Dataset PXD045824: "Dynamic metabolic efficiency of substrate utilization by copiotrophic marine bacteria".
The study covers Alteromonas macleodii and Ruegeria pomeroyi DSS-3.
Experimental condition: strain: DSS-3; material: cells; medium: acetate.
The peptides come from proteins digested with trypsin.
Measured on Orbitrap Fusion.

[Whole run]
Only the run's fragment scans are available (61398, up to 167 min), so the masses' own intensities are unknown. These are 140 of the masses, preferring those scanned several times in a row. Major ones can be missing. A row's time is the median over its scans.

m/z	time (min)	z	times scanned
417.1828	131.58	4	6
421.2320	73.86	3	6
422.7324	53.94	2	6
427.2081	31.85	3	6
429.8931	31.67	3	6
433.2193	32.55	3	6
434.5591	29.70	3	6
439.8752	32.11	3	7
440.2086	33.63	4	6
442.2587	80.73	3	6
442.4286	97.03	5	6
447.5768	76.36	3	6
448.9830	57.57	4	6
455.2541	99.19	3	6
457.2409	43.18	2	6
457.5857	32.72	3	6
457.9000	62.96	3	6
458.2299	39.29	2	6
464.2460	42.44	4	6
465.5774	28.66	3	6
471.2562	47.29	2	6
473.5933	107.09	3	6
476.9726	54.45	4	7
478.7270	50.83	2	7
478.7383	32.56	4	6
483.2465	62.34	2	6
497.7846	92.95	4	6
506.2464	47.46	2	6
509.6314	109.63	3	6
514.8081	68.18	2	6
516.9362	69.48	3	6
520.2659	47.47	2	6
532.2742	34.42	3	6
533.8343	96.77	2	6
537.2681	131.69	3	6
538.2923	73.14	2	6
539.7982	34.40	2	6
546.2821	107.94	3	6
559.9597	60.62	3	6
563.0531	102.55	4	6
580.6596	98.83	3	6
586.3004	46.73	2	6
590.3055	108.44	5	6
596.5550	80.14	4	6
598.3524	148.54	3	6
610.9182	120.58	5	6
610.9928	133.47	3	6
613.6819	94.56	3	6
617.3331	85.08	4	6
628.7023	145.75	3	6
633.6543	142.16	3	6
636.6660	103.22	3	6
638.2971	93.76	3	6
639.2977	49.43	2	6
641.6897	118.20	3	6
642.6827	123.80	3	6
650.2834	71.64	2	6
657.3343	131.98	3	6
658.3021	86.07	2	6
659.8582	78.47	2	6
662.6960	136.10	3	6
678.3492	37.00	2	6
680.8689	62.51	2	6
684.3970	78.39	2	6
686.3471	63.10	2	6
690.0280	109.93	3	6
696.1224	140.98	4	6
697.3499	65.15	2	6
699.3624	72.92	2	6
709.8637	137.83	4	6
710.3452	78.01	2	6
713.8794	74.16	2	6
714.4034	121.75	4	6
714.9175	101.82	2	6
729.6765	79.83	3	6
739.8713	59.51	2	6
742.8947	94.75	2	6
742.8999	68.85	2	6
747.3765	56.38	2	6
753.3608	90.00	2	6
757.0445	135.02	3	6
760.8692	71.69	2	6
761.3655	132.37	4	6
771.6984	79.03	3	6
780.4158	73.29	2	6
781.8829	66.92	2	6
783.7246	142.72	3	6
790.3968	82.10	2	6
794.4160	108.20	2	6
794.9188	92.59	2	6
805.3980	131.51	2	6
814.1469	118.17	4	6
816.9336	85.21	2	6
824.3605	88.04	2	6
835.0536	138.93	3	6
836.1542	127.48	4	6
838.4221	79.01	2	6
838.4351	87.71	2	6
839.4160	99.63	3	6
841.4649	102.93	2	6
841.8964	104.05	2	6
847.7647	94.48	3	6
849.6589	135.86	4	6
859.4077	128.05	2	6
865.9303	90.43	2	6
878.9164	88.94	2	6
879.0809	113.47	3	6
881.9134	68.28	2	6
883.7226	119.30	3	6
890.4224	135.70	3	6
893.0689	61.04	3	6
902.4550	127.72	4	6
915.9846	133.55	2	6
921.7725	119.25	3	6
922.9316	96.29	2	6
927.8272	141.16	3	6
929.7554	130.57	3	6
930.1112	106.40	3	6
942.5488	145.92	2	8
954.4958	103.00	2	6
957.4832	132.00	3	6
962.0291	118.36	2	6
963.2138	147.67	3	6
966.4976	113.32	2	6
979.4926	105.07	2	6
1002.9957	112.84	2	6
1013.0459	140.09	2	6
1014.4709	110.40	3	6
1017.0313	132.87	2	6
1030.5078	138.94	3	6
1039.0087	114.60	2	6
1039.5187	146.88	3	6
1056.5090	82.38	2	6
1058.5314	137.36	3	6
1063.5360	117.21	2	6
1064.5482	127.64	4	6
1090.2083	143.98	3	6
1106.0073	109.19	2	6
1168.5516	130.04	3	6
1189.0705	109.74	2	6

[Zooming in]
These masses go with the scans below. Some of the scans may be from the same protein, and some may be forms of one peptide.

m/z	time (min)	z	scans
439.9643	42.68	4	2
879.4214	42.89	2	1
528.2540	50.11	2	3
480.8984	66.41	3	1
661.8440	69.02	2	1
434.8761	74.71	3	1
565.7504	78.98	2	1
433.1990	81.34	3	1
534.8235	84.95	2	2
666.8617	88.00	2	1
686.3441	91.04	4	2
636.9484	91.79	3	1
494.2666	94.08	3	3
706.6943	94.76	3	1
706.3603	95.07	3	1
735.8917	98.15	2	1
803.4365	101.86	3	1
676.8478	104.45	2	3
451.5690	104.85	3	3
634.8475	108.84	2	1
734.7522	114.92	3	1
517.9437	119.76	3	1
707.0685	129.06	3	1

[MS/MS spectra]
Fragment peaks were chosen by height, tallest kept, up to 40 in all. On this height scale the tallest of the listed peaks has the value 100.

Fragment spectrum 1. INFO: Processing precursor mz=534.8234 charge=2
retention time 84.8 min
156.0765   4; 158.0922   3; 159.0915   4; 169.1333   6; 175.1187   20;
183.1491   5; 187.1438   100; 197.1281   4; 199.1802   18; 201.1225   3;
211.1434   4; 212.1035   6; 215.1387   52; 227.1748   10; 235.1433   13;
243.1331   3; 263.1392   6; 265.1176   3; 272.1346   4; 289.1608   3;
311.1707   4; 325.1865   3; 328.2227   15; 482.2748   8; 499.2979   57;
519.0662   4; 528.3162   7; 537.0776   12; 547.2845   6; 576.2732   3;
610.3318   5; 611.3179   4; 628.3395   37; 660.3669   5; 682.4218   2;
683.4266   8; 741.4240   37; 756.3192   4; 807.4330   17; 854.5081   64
Ions assigned:
187.14 a2
854.51 y7
499.30 y4
215.14 b2
741.42 y6
628.34 y5
175.12 y1
199.18 internal IL-CO
328.22 b3
227.17 internal IL
482.27 y4-NH3
183.15 internal PL-CO
610.33 y5-H2O
211.14 internal PL
272.13 y2-NH3
611.32 y5-NH3
197.13 b2-H2O
289.16 y2
158.09 y1-NH3
325.19 internal PLN
243.13 internal IE
Top hit: TILIEPLNR
Estimated confidence: near certain
Protein: Hydroxypyruvate isomerase, putative (SPO2563, Q5LQC9)

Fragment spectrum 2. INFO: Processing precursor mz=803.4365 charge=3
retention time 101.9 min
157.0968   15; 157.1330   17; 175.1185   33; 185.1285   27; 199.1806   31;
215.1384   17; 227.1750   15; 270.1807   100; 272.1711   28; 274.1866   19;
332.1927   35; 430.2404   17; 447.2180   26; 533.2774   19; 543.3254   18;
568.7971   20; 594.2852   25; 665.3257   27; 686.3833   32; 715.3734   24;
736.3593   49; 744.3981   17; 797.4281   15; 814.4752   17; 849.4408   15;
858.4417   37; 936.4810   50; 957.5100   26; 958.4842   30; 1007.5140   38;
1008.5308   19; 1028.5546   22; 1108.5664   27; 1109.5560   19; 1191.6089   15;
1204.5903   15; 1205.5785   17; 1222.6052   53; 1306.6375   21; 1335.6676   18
Ions assigned: none
Top hit: no reliable match

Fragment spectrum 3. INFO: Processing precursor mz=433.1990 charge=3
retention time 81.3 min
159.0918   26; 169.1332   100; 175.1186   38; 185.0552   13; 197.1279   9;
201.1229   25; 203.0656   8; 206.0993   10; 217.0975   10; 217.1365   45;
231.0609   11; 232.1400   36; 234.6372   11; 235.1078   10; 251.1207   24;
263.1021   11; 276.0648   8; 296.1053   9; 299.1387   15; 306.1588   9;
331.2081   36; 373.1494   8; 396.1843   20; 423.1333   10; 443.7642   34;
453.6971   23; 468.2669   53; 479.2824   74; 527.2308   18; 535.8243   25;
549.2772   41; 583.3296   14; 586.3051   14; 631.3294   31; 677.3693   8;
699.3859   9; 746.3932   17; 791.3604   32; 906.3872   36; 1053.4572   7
Ions assigned:
468.27 y4
217.14 a2
175.12 y1
232.14 y2
906.39 y7
331.21 y3
791.36 y6
631.33 y5
453.70 y7 2+
396.18 y6 2+
527.23 y8 2+
234.64 y4 2+
263.10 internal FD
423.13 internal FDC(cam)
235.11 internal FD-CO
276.06 internal DC(cam)
1053.46 y8
Top hit: LMFDC(cam)YHVGR
Estimated confidence: near certain
Protein: Hydroxypyruvate isomerase, putative (SPO2563, Q5LQC9)

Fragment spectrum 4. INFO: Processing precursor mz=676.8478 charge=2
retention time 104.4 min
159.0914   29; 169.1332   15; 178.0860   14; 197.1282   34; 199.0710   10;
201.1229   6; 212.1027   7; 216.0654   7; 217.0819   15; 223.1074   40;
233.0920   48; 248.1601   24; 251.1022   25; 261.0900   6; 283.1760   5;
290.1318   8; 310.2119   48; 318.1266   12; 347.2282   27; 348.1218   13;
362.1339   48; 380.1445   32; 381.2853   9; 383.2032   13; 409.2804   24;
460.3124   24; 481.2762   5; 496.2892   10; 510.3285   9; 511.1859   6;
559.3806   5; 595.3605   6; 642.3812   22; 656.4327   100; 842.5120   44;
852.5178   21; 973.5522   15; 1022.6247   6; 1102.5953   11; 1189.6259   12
Ions assigned:
656.43 y6
233.09 b2-H2O
310.21 internal PVI
362.13 b3-H2O
842.51 y7
223.11 a2
197.13 internal PV
380.14 b3
159.09 W immonium
347.23 y3
251.10 b2
409.28 internal PVIV
460.31 y4
248.16 y2
217.08 internal SE
169.13 internal PV-CO
973.55 y8
348.12 internal SEM
318.13 internal MW
1189.63 y10
1102.60 y9
199.07 internal SE-H2O
496.29 internal WPVI
510.33 internal PVIVT
290.13 internal MW-CO
261.09 internal EM
201.12 internal VT
511.19 b4
559.38 y5
Top hit: YSEMWPVIVTK
Estimated confidence: near certain
Protein: Ferredoxin (SPO1419, Q5LTJ5)

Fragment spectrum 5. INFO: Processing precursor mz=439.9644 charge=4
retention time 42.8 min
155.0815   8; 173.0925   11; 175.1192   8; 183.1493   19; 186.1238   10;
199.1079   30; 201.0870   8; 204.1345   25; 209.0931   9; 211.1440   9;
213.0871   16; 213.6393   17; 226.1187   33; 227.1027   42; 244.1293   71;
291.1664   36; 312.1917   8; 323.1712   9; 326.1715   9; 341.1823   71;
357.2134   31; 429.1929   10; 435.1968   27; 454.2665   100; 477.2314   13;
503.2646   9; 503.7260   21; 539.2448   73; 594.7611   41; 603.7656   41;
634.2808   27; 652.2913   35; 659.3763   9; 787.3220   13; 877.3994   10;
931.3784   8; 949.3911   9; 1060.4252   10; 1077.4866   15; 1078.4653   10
Ions assigned:
454.27 b4
539.24 y10 2+
341.18 b3
244.13 b2
227.10 b2-NH3
594.76 y11-H2O 2+
603.77 y11 2+
291.17 y3
652.29 y12 2+
226.12 b2-H2O
435.20 y12 3+
204.13 y2
503.73 y9 2+
183.15 internal PL-CO
213.09 internal DP
1077.49 y10
477.23 y5
173.09 internal EA-CO
877.40 y8
186.12 y2-H2O
326.17 internal DPL
211.14 internal PL
323.17 b3-H2O
201.09 internal EA
Top hit: KDPLPEAEERDGESGK
Estimated confidence: near certain
Protein: Ferredoxin (SPO1419, Q5LTJ5)

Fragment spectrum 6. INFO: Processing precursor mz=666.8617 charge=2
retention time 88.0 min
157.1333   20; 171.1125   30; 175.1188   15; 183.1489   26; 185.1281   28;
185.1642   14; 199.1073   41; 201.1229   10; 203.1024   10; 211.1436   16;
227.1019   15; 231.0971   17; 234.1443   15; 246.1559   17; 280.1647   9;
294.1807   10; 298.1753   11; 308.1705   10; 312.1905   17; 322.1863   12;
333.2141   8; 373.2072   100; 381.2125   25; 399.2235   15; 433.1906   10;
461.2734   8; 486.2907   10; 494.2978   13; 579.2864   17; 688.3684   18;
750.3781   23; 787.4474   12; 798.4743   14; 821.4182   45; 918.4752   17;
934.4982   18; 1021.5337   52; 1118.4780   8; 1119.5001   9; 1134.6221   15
Ions assigned:
1021.53 y10
821.42 y8
199.11 b2
171.11 a2
185.13 internal IA
183.15 internal PI-CO
381.21 b4-H2O
750.38 y7
157.13 internal IA-CO
934.50 y9
312.19 b3
211.14 internal PI
234.14 y2
1134.62 y11
399.22 b4
494.30 b5-H2O
298.18 internal PIS
294.18 b3-H2O
201.12 internal IS
280.16 internal PIS-H2O
333.21 y3
461.27 y4
Top hit: TPISIASAMQVSK
Estimated confidence: near certain
Protein: Transcriptional regulator, MarR family (SPO1384, Q5LTM9)

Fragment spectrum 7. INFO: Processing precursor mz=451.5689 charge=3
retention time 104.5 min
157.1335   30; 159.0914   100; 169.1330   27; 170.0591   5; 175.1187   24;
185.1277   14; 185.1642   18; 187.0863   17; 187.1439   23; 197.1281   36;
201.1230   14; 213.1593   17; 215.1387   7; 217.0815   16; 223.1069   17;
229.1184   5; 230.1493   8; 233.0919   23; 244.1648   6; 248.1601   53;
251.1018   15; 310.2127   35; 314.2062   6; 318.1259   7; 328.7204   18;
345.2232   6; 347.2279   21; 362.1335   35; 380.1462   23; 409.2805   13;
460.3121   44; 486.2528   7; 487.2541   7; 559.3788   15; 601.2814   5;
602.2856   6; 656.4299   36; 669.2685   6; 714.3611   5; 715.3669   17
The same neutral mass as scan 4, in a different charge state and at about the same time. Shared peaks include scan 4's b2, b3, y2, y3, y4, y5 and y6.
Ions assigned:
159.09 W immonium
248.16 y2
460.31 y4
197.13 internal PV
656.43 y6
310.21 internal PVI
362.13 b3-H2O
169.13 internal PV-CO
380.15 b3
233.09 b2-H2O
347.23 y3
185.16 internal VI-CO
328.72 y6 2+
213.16 internal VI
223.11 a2
217.08 internal SE
251.10 b2
559.38 y5
201.12 internal VT
409.28 internal PVIV
230.15 y2-H2O
318.13 internal MW
314.21 internal IVT
Top hit: YSEMWPVIVTK
Estimated confidence: near certain
Protein: Ferredoxin (SPO1419, Q5LTJ5)

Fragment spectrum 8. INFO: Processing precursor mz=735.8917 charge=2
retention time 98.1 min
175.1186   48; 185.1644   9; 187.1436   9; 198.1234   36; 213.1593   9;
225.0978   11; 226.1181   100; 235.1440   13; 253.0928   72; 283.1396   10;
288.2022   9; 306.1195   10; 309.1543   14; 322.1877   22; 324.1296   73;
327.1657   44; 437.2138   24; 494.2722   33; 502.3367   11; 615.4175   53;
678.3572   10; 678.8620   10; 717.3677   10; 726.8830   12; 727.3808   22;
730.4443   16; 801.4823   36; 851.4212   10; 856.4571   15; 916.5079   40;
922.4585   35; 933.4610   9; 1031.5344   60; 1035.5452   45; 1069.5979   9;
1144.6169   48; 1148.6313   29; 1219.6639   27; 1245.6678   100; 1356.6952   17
Ions assigned:
1245.67 y11
226.12 b2
1031.53 y9
615.42 y5
1144.62 y10
175.12 y1
327.17 b3
916.51 y8
801.48 y7
198.12 a2
727.38 p-NH3 2+
1356.70 y12-NH3
730.44 y6
309.15 b3-H2O
726.88 p-H2O 2+
502.34 y4
678.86 y12-H2O 2+ isotope
678.36 y12-H2O 2+
288.20 y2
Top hit: PQTLDDADLTILR
Estimated confidence: near certain
Protein: Transcriptional regulator, AsnC family (SPO2189, Q5LRE1)
Probably mixed in: DHAIIAEIDGYVR (2+, m/z 736.38): b2 253.09, b3 324.13, b4 437.21, y4 494.27, y7 851.42, y8 922.46, y9 1035.55, y10 1148.63, y11 1219.66

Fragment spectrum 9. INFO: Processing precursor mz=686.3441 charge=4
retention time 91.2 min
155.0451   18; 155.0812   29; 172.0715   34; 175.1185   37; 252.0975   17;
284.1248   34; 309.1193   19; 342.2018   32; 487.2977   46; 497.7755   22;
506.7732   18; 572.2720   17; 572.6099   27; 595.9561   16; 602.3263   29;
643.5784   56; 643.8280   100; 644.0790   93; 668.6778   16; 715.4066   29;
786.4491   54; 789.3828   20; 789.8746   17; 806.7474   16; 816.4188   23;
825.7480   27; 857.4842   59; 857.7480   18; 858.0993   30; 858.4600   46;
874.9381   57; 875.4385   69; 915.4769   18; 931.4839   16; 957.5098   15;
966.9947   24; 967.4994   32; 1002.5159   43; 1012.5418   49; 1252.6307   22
Ions assigned:
643.83 b14-H2O 2+
875.44 y16 2+ isotope
857.48 y8
874.94 y16 2+
643.58 y25 4+
786.45 y7
487.30 y4
1002.52 y19 2+
175.12 y1
172.07 b2
284.12 internal PGE
967.50 y18 2+ isotope
715.41 y6
155.08 internal PG
602.33 y5
966.99 y18 2+
497.78 y9 2+
789.38 y14-NH3 2+
309.12 b4-NH3
155.05 b2-NH3
252.10 b3-NH3
931.48 y17 2+
668.68 y19 3+
Top hit: GNPGENGLAALPGREDEAHAAIDQAIR
Estimated confidence: very likely
Protein: Hydroxypyruvate isomerase, putative (SPO2563, Q5LQC9)

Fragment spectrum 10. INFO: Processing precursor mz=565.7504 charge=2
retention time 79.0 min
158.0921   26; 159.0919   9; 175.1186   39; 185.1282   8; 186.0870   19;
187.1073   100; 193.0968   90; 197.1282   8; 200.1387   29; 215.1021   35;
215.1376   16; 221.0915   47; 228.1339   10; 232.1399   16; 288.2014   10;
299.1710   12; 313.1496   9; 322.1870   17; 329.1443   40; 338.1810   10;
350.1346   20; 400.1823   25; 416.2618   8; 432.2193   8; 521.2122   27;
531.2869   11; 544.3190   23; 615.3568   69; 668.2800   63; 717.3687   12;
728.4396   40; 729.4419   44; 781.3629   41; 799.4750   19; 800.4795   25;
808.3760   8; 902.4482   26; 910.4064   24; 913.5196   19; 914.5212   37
Ions assigned:
193.10 a2
668.28 y5
221.09 b2
781.36 y6
175.12 y1
521.21 y4
158.09 y1-NH3
910.41 y7
350.13 b3
232.14 y2
Top hit: GYEIFC(cam)EGR
Estimated confidence: near certain
Protein: Aminomethyl transferase family protein (SPO1579, Q5LT35)
Probably mixed in: DVNALAQQLR (2+, m/z 564.31): b2 215.10, y2 288.20, b3 329.14, b4 400.18, y3 416.26, y4 544.32, y5 615.36, y6 728.44, y7 799.48, y8 913.52

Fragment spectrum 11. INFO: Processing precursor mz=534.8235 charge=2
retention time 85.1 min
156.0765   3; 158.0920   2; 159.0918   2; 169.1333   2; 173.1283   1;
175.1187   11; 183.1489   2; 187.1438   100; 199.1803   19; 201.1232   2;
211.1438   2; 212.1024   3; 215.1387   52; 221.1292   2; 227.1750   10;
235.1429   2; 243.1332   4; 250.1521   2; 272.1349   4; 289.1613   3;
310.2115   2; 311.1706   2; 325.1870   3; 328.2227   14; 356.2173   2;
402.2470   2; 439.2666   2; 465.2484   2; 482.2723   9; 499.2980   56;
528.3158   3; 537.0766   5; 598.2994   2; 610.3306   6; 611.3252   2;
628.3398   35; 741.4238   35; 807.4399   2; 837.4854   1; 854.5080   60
Same precursor as scan 1 and at about the same time. Recurring here: that scan's b2, b3, y1, y2, y4, y5, y6 and y7.
Ions assigned:
187.14 a2
854.51 y7
499.30 y4
215.14 b2
628.34 y5
741.42 y6
199.18 internal IL-CO
328.22 b3
175.12 y1
227.18 internal IL
482.27 y4-NH3
610.33 y5-H2O
272.13 y2-NH3
243.13 internal IE
289.16 y2
325.19 internal PLN
183.15 internal PL-CO
402.25 y3
250.15 y4 2+
158.09 y1-NH3
211.14 internal PL
356.22 internal LIE
310.21 b3-H2O
837.49 y7-NH3
Top hit: TILIEPLNR
Estimated confidence: near certain
Protein: Hydroxypyruvate isomerase, putative (SPO2563, Q5LQC9)

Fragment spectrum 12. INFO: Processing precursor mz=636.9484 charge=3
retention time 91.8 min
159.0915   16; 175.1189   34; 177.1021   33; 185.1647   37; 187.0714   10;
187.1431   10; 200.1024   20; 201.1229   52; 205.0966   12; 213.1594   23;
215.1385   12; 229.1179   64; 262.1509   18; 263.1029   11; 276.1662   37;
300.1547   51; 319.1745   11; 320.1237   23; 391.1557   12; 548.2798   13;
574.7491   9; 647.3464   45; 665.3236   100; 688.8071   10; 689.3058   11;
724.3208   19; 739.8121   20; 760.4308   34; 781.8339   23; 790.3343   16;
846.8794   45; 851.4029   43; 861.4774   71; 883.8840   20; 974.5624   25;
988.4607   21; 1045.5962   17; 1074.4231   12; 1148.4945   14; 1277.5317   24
Ions assigned:
665.32 y5
300.15 internal AVE
851.40 y6
276.17 y2
175.12 y1
1277.53 y9
781.83 y12 2+
320.12 internal GFD
988.46 y7
883.88 y14 2+
200.10 b3
724.32 y11 2+
159.09 W immonium
1148.49 y8
689.31 y10 2+ isotope
688.81 y10 2+
574.75 y8 2+
Top hit: AAGFDAVEC(cam)HWPYETR
Estimated confidence: near certain
Protein: Hydroxypyruvate isomerase, putative (SPO2563, Q5LQC9)

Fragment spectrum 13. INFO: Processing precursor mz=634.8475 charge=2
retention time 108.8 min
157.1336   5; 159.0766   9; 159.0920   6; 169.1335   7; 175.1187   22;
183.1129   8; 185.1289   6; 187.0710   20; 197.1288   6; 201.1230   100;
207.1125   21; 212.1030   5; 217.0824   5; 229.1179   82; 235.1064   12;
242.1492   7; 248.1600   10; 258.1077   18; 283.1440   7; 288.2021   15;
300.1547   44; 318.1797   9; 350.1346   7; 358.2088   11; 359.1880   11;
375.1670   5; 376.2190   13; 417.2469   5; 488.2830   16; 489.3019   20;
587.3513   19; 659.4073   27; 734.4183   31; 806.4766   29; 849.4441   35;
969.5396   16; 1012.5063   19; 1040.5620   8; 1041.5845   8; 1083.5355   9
Ions assigned:
201.12 a2
229.12 b2
300.15 b3
806.48 y7
659.41 y6
207.11 internal AY-CO
489.30 y4
969.54 y8
376.22 y3
235.11 internal AY
359.19 y3-NH3
358.21 y3-H2O
248.16 y2
318.18 internal FGI
242.15 internal IQ
185.13 internal LA
157.13 internal LA-CO
Top hit: DLAYFGIIQTK
Estimated confidence: near certain
Protein: Aminomethyl transferase family protein (SPO1579, Q5LT35)
Probably mixed in: ADAYDFVAELR (2+, m/z 635.31): y1 175.12, b2 187.07, b3 258.11, y2 288.20, y3 417.25, y4 488.28, y5 587.35, y6 734.42, y7 849.44, y8 1012.51

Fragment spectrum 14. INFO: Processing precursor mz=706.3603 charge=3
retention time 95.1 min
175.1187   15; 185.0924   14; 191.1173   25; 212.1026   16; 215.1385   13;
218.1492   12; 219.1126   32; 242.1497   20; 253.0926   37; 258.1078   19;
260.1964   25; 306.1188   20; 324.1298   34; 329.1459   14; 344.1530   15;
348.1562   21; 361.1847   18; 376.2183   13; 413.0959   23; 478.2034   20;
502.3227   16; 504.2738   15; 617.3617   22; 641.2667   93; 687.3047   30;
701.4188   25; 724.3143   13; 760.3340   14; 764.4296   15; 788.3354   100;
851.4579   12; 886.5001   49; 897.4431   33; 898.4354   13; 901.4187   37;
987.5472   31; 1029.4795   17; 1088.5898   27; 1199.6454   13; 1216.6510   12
Ions assigned:
788.34 b7
641.27 b6
886.50 y8
253.09 b2
901.42 b8
324.13 b3
987.55 y9
1088.59 y10
260.20 y2
701.42 y6
242.15 internal LQ
306.12 b3-H2O
478.20 b5
258.11 internal QE
1029.48 b9
502.32 y4
329.15 internal AQE
1216.65 y11
Top hit: HDAPGYFLQTTGQAQEIIK
Estimated confidence: near certain
Protein: Hydroxypyruvate isomerase, putative (SPO2563, Q5LQC9)

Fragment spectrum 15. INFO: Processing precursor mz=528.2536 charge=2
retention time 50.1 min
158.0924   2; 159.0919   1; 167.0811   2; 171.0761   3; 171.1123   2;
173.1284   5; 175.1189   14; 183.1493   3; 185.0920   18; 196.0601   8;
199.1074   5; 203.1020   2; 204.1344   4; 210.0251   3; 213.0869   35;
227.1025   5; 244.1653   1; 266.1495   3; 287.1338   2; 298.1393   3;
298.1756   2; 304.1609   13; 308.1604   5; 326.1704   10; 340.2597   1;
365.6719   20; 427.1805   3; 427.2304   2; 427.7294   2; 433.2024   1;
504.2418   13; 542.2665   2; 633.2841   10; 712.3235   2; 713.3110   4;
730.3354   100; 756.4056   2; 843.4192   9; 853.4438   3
Ions assigned:
730.34 y6
213.09 b2
365.67 y6 2+
185.09 a2
175.12 y1
504.24 y4
304.16 y2
633.28 y5
326.17 b3
843.42 y7
308.16 b3-H2O
227.10 internal PE
199.11 internal PE-CO
713.31 y6-NH3
298.14 internal PEA
427.18 internal PEAE
158.09 y1-NH3
712.32 y6-H2O
298.18 a3
287.13 y2-NH3
433.20 y3
Top hit: DPLPEAEER
Estimated confidence: near certain
Protein: Ferredoxin (SPO1419, Q5LTJ5)

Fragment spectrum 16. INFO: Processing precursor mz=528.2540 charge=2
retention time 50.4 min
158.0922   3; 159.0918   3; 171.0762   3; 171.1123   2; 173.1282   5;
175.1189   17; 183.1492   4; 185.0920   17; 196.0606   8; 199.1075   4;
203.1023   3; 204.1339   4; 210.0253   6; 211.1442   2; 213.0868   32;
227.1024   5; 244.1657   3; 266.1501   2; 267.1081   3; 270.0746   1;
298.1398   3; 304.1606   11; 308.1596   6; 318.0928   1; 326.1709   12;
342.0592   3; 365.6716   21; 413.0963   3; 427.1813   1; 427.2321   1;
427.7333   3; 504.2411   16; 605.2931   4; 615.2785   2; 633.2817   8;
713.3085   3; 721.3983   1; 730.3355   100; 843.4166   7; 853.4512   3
Same precursor as scan 15 and at about the same time. Shared peaks include that scan's b3, y1, y2, y4, y5, y6, y6 2+ and y7.
Ions assigned:
730.34 y6
213.09 b2
365.67 y6 2+
185.09 a2
175.12 y1
504.24 y4
326.17 b3
304.16 y2
633.28 y5
843.42 y7
308.16 b3-H2O
227.10 internal PE
199.11 internal PE-CO
605.29 b6-H2O
183.15 internal PL-CO
713.31 y6-NH3
298.14 internal PEA
158.09 y1-NH3
615.28 y5-H2O
211.14 internal PL
427.18 internal PEAE
Top hit: DPLPEAEER
Estimated confidence: near certain
Protein: Ferredoxin (SPO1419, Q5LTJ5)

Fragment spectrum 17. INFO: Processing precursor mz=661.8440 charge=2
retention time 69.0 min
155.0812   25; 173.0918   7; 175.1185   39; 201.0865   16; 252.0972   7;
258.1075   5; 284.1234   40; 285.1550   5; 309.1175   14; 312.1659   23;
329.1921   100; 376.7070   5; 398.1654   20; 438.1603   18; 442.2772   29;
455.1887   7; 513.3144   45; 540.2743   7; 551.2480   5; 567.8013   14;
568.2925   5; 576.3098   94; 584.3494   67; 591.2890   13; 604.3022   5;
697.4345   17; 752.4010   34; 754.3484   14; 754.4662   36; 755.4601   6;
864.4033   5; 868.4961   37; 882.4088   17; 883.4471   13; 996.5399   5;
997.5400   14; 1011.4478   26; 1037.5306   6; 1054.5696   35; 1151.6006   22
Ions assigned:
329.19 y3
576.31 y12 2+
584.35 y6
513.31 y5
284.12 internal PGE
175.12 y1
868.50 y9
1054.57 y11
442.28 y4
155.08 internal PG
312.17 y3-NH3
1151.60 y12
398.17 internal NPGE
438.16 b5-NH3
697.43 y7
997.54 y10
567.80 y12-NH3 2+
309.12 b4-NH3
252.10 b3-NH3
455.19 b5
1037.53 y11-NH3
285.16 internal NGL
Top hit: GNPGENGLAALPGR
Estimated confidence: near certain
Protein: Hydroxypyruvate isomerase, putative (SPO2563, Q5LQC9)
Probably mixed in: EAIEQYGMVER (2+, m/z 662.81): b2 201.09, y5 591.29, y6 754.35, y7 882.41, y8 1011.45

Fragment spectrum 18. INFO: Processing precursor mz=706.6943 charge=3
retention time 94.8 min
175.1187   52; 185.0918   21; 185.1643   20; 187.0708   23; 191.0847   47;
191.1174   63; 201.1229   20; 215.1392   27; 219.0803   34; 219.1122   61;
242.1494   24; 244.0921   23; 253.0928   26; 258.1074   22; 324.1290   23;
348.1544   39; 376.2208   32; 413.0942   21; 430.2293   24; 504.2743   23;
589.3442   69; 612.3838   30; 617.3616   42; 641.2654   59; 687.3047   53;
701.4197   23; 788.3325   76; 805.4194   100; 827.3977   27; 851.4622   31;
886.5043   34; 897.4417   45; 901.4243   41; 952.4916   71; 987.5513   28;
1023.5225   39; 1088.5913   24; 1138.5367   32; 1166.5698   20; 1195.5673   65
Ions assigned:
788.33 b7
641.27 b6
901.42 b8
886.50 y8
987.55 y9
253.09 b2
1088.59 y10
324.13 b3
701.42 y6
Top hit: HDAPGYFLQTTGQAQEIIK with an M+1 precursor
Estimated confidence: near certain
Protein: Hydroxypyruvate isomerase, putative (SPO2563, Q5LQC9)

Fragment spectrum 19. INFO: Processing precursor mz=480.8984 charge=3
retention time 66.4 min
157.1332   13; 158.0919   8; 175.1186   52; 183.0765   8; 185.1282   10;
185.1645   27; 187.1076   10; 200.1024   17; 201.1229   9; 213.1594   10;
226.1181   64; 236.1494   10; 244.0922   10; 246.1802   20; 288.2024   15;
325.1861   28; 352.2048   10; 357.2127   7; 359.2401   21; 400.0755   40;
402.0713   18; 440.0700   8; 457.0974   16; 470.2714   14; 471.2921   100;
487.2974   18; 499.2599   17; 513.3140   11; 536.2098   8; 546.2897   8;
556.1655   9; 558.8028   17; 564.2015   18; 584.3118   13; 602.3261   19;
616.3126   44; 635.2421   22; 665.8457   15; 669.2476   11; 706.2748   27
Ions assigned:
175.12 y1
706.27 b7-H2O
635.24 b6-H2O
359.24 y3
602.33 y5
487.30 y4
564.20 b5-H2O
288.20 y2
470.27 y4-NH3
584.31 y5-H2O
158.09 y1-NH3
Top hit: EDEAHAAIDQAIR with an M+2 precursor
Estimated confidence: very likely
Protein: Hydroxypyruvate isomerase, putative (SPO2563, Q5LQC9)

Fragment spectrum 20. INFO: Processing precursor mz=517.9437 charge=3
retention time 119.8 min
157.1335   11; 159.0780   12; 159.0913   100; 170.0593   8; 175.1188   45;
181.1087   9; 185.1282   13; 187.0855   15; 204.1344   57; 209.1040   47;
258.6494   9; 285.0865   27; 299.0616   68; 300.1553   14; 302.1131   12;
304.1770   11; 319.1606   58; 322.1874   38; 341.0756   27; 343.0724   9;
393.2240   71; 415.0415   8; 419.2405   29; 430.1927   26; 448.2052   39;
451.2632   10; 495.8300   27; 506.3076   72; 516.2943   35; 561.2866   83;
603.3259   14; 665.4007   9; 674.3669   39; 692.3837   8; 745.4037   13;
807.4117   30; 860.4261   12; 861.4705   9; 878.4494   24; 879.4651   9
Ions assigned:
159.09 W immonium
561.29 y5
506.31 b5
393.22 b4
319.16 y3
204.13 y2
209.10 b2
674.37 y6
448.21 y4
322.19 b3
807.41 b7
430.19 y4-H2O
878.45 b8
300.16 internal DAI
745.40 y7
185.13 internal AI
860.43 y8
302.11 internal WD
304.18 b3-H2O
157.13 internal AI-CO
181.11 a2
692.38 b6
Top hit: HAIALWDAILEDGK
Estimated confidence: near certain
Protein: Aminomethyl transferase family protein (SPO1579, Q5LT35)

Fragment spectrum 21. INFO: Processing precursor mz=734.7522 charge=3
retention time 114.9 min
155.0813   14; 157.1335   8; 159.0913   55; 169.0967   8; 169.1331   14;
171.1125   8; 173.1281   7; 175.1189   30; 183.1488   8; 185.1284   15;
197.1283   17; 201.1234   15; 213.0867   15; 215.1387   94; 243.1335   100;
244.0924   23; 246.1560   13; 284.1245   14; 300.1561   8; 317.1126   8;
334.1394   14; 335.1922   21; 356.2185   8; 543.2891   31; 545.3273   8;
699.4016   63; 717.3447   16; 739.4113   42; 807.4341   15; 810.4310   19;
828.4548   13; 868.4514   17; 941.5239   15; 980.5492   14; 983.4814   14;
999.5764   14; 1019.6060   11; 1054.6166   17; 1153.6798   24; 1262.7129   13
Ions assigned:
243.13 b2
215.14 a2
699.40 y7
1153.68 y11
335.19 y3
810.43 y8-H2O
1054.62 y10
941.52 y9
185.13 internal LA
284.12 internal EPG
155.08 internal PG
980.55 y19 2+
828.45 y8
356.22 b3
545.33 y5
157.13 internal LA-CO
300.16 internal LAD
171.11 internal GI
Top hit: LELADTGIHVVLIEPGPITSK
Estimated confidence: very likely
Protein: Oxidoreductase, short-chain dehydrogenase/reductase family (SPO0724, Q5LVH7)

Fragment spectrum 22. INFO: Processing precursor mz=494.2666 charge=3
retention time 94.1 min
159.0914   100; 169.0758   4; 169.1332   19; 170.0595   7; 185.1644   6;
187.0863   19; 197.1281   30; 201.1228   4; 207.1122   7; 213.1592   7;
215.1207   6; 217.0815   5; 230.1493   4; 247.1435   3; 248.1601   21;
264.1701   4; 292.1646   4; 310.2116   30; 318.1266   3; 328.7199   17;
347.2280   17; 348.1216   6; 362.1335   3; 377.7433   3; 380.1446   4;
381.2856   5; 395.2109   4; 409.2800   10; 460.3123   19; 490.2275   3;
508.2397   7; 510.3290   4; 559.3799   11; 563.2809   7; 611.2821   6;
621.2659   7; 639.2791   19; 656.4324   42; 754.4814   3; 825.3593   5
Compared with scan 7, the neutral mass is about 128.09 Da heavier. The peaks in common include that scan's y2, y3, y4, y5, y6 and y6 2+. Shifted by that mass: scan 7's b3 to 508.24 (b4 here).
Ions assigned:
159.09 W immonium
656.43 y6
197.13 internal PV
310.21 internal PVI
248.16 y2
460.31 y4
169.13 internal PV-CO
639.28 b5
347.23 y3
328.72 y6 2+
559.38 y5
409.28 internal PVIV
508.24 b4
621.27 b5-H2O
213.16 internal VI
611.28 a5
185.16 internal VI-CO
348.12 internal SEM
825.36 b6
217.08 internal SE
230.15 y2-H2O
510.33 internal PVIVT
292.16 b2
264.17 a2
201.12 internal VT
380.14 internal YSE
362.13 internal YSE-H2O
490.23 b4-H2O
318.13 internal MW
Top hit: KYSEMWPVIVTK
Estimated confidence: near certain
Protein: Ferredoxin (SPO1419, Q5LTJ5)

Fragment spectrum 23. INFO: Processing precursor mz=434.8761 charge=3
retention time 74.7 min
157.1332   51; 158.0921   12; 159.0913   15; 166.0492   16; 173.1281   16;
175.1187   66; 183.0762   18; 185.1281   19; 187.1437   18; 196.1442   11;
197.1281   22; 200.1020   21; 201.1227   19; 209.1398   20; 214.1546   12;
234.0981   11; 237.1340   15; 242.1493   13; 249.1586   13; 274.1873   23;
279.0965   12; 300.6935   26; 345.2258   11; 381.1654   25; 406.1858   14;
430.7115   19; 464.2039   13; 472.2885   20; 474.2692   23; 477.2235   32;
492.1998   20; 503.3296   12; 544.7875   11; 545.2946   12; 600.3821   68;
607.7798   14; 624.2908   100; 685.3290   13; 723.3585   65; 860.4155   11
Ions assigned:
624.29 y5
175.12 y1
723.36 y6
477.22 y4
381.17 internal GWH
200.10 b2
209.14 internal HV-CO
430.71 y7 2+
183.08 b2-NH3
159.09 W immonium
237.13 internal HV
406.19 y3
607.78 y10-NH3 2+
158.09 y1-NH3
860.42 y7
Top hit: AQGWHVFAAC(cam)R
Estimated confidence: near certain
Protein: Oxidoreductase, short-chain dehydrogenase/reductase family (SPO0724, Q5LVH7)

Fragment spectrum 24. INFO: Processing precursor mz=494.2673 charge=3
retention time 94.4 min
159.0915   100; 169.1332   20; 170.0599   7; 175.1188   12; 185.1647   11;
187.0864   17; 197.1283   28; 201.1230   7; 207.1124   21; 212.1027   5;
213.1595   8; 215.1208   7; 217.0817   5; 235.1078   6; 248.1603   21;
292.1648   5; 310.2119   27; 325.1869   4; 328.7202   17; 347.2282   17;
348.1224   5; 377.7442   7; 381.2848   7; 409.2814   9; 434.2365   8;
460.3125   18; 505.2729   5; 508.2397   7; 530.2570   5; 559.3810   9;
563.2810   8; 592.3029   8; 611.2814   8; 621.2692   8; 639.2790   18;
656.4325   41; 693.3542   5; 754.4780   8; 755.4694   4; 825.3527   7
Same precursor as scan 22 and at about the same time. Shared peaks include scan 22's b5, b6, y2, y3, y4, y5, y6 and y6 2+.
Ions assigned:
159.09 W immonium
656.43 y6
197.13 internal PV
310.21 internal PVI
248.16 y2
169.13 internal PV-CO
460.31 y4
639.28 b5
347.23 y3
328.72 y6 2+
185.16 internal VI-CO
559.38 y5
409.28 internal PVIV
213.16 internal VI
621.27 b5-H2O
611.28 a5
508.24 b4
825.35 b6
201.12 internal VT
292.16 b2
217.08 internal SE
348.12 internal SEM
Top hit: KYSEMWPVIVTK
Estimated confidence: near certain
Protein: Ferredoxin (SPO1419, Q5LTJ5)

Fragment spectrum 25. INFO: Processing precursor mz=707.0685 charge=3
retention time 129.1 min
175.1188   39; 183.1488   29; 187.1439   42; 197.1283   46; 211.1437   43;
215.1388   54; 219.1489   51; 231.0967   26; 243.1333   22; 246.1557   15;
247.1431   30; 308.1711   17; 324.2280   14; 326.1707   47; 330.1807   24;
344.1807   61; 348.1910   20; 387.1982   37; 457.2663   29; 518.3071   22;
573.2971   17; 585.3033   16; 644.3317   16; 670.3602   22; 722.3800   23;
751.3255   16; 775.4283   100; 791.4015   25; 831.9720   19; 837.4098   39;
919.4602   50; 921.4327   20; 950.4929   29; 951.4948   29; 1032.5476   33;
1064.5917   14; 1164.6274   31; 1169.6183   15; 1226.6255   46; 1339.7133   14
Ions assigned:
775.43 y14 2+
344.18 b3
215.14 b2
919.46 y8
326.17 b3-H2O
1226.63 y11
197.13 b2-H2O
211.14 internal LP
187.14 a2
175.12 y1
387.20 y3
1032.55 y9
183.15 internal LP-CO
457.27 b4
231.10 internal TE
791.40 y7
518.31 internal PLIGH
243.13 internal EL
670.36 y12 2+
831.97 y15 2+
573.30 y5
308.17 internal IGH
585.30 y10 2+
644.33 y6
1169.62 y10
1339.71 y12
324.23 internal LLP
Top hit: LTELLPLIGHIQFASVPDR
Estimated confidence: near certain
Protein: Hydroxypyruvate isomerase, putative (SPO2563, Q5LQC9)

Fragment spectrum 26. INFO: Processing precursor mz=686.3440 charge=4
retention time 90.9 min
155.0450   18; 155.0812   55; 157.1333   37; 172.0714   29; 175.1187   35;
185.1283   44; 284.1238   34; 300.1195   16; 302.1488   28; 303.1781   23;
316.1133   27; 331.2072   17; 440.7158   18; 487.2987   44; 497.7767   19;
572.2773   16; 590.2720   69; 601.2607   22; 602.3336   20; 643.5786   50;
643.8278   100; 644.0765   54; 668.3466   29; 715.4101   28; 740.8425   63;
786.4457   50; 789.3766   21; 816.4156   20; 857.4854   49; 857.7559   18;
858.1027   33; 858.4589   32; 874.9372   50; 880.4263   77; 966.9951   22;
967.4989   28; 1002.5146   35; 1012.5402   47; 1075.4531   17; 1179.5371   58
The same precursor as scan 9 and at about the same time. Recurring here: scan 9's y6, y7, y8, y9 2+, y16 2+, y18 2+, y19 2+ and y25 4+.
Ions assigned:
643.83 b14-H2O 2+
874.94 y16 2+
643.58 y25 4+
786.45 y7
857.49 y8
487.30 y4
1002.51 y19 2+
175.12 y1
284.12 internal PGE
172.07 b2
715.41 y6
967.50 y18 2+ isotope
316.11 internal DEA
967.00 y18 2+
497.78 y9 2+
155.05 b2-NH3
Top hit: GNPGENGLAALPGREDEAHAAIDQAIR
Estimated confidence: very likely
Protein: Hydroxypyruvate isomerase, putative (SPO2563, Q5LQC9)

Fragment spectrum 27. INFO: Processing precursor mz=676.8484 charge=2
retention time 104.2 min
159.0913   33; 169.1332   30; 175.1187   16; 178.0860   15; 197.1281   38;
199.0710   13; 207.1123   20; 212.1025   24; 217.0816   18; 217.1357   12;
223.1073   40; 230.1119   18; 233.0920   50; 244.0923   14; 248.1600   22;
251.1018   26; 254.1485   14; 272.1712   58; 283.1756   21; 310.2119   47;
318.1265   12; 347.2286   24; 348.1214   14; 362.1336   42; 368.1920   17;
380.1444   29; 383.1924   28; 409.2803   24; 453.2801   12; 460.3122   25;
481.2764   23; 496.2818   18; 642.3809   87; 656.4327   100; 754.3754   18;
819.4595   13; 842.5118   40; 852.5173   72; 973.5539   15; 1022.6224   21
The same precursor as scan 4 and at about the same time. The peaks in common include that scan's b2, b3, y2, y3, y4, y6, y7 and y8.
Ions assigned:
656.43 y6
233.09 b2-H2O
310.21 internal PVI
362.13 b3-H2O
223.11 a2
842.51 y7
159.09 W immonium
380.14 b3
251.10 b2
460.31 y4
347.23 y3
409.28 internal PVIV
248.16 y2
973.55 y8
348.12 internal SEM
Top hit: YSEMWPVIVTK
Estimated confidence: near certain
Protein: Ferredoxin (SPO1419, Q5LTJ5)

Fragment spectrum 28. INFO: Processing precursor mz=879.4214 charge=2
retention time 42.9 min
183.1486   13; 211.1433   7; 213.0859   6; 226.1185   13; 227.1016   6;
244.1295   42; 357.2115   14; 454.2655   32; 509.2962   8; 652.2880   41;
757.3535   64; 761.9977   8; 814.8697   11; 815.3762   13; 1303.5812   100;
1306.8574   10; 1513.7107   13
Ions assigned:
1303.58 y12
757.35 y14 2+
244.13 b2
652.29 y12 2+
454.27 b4
815.38 y15 2+ isotope
226.12 b2-H2O
183.15 internal PL-CO
1513.71 y14
814.87 y15 2+
211.14 internal PL
227.10 b2-NH3
213.09 internal DP
Top hit: KDPLPEAEERDGESGK with an M+1 precursor
Estimated confidence: toss-up
Protein: Ferredoxin (SPO1419, Q5LTJ5), if the peptide is right

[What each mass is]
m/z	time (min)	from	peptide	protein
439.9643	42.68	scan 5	KDPLPEAEERDGESGK	Ferredoxin (Q5LTJ5)
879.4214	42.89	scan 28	KDPLPEAEERDGESGK with an M+1 precursor (uncertain)	Ferredoxin (Q5LTJ5), if the peptide is right
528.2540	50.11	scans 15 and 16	DPLPEAEER	Ferredoxin (Q5LTJ5)
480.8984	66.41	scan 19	EDEAHAAIDQAIR with an M+2 precursor	Hydroxypyruvate isomerase, putative (Q5LQC9)
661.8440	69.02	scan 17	GNPGENGLAALPGR	Hydroxypyruvate isomerase, putative (Q5LQC9)
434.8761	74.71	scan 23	AQGWHVFAAC(cam)R	Oxidoreductase, short-chain dehydrogenase/reductase family (Q5LVH7)
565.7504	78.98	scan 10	GYEIFC(cam)EGR	Aminomethyl transferase family protein (Q5LT35)
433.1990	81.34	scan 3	LMFDC(cam)YHVGR	Hydroxypyruvate isomerase, putative (Q5LQC9)
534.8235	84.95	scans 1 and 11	TILIEPLNR	Hydroxypyruvate isomerase, putative (Q5LQC9)
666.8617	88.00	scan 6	TPISIASAMQVSK	Transcriptional regulator, MarR family (Q5LTM9)
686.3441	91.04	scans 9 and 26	GNPGENGLAALPGREDEAHAAIDQAIR	Hydroxypyruvate isomerase, putative (Q5LQC9)
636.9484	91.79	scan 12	AAGFDAVEC(cam)HWPYETR	Hydroxypyruvate isomerase, putative (Q5LQC9)
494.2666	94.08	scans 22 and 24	KYSEMWPVIVTK	Ferredoxin (Q5LTJ5)
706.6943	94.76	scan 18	HDAPGYFLQTTGQAQEIIK with an M+1 precursor	Hydroxypyruvate isomerase, putative (Q5LQC9)
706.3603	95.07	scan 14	HDAPGYFLQTTGQAQEIIK	Hydroxypyruvate isomerase, putative (Q5LQC9)
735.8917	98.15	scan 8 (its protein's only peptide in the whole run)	PQTLDDADLTILR	Transcriptional regulator, AsnC family (Q5LRE1) (rests on one peptide)
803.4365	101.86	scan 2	no label	-
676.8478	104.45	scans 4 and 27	YSEMWPVIVTK	Ferredoxin (Q5LTJ5)
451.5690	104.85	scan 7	YSEMWPVIVTK	Ferredoxin (Q5LTJ5)
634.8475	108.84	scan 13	DLAYFGIIQTK	Aminomethyl transferase family protein (Q5LT35)
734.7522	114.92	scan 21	LELADTGIHVVLIEPGPITSK	Oxidoreductase, short-chain dehydrogenase/reductase family (Q5LVH7)
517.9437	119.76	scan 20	HAIALWDAILEDGK	Aminomethyl transferase family protein (Q5LT35)
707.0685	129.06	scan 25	LTELLPLIGHIQFASVPDR	Hydroxypyruvate isomerase, putative (Q5LQC9)

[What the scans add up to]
- Scans 1, 3, 9, 11, 12, 14, 17, 18, 19, 25 and 26: 8 peptides of Hydroxypyruvate isomerase, putative (SPO2563, Q5LQC9). These scans cover residues 26-41, 64-90, 130-157, 166-175 and 184-202 of its 251 residues.
- Scans 4, 5, 7, 15, 16, 22, 24 and 27: 4 peptides of Ferredoxin (SPO1419, Q5LTJ5). These scans cover residues 72-99 of its 112 residues. Scan 28 may belong here too.
- Scans 10, 13 and 20: 3 peptides of Aminomethyl transferase family protein (SPO1579, Q5LT35). These scans cover residues 168-178 and 196-218 of its 381 residues.
- Scans 21 and 23: 2 peptides of Oxidoreductase, short-chain dehydrogenase/reductase family (SPO0724, Q5LVH7). These scans cover residues 24-34 and 162-182 of its 275 residues.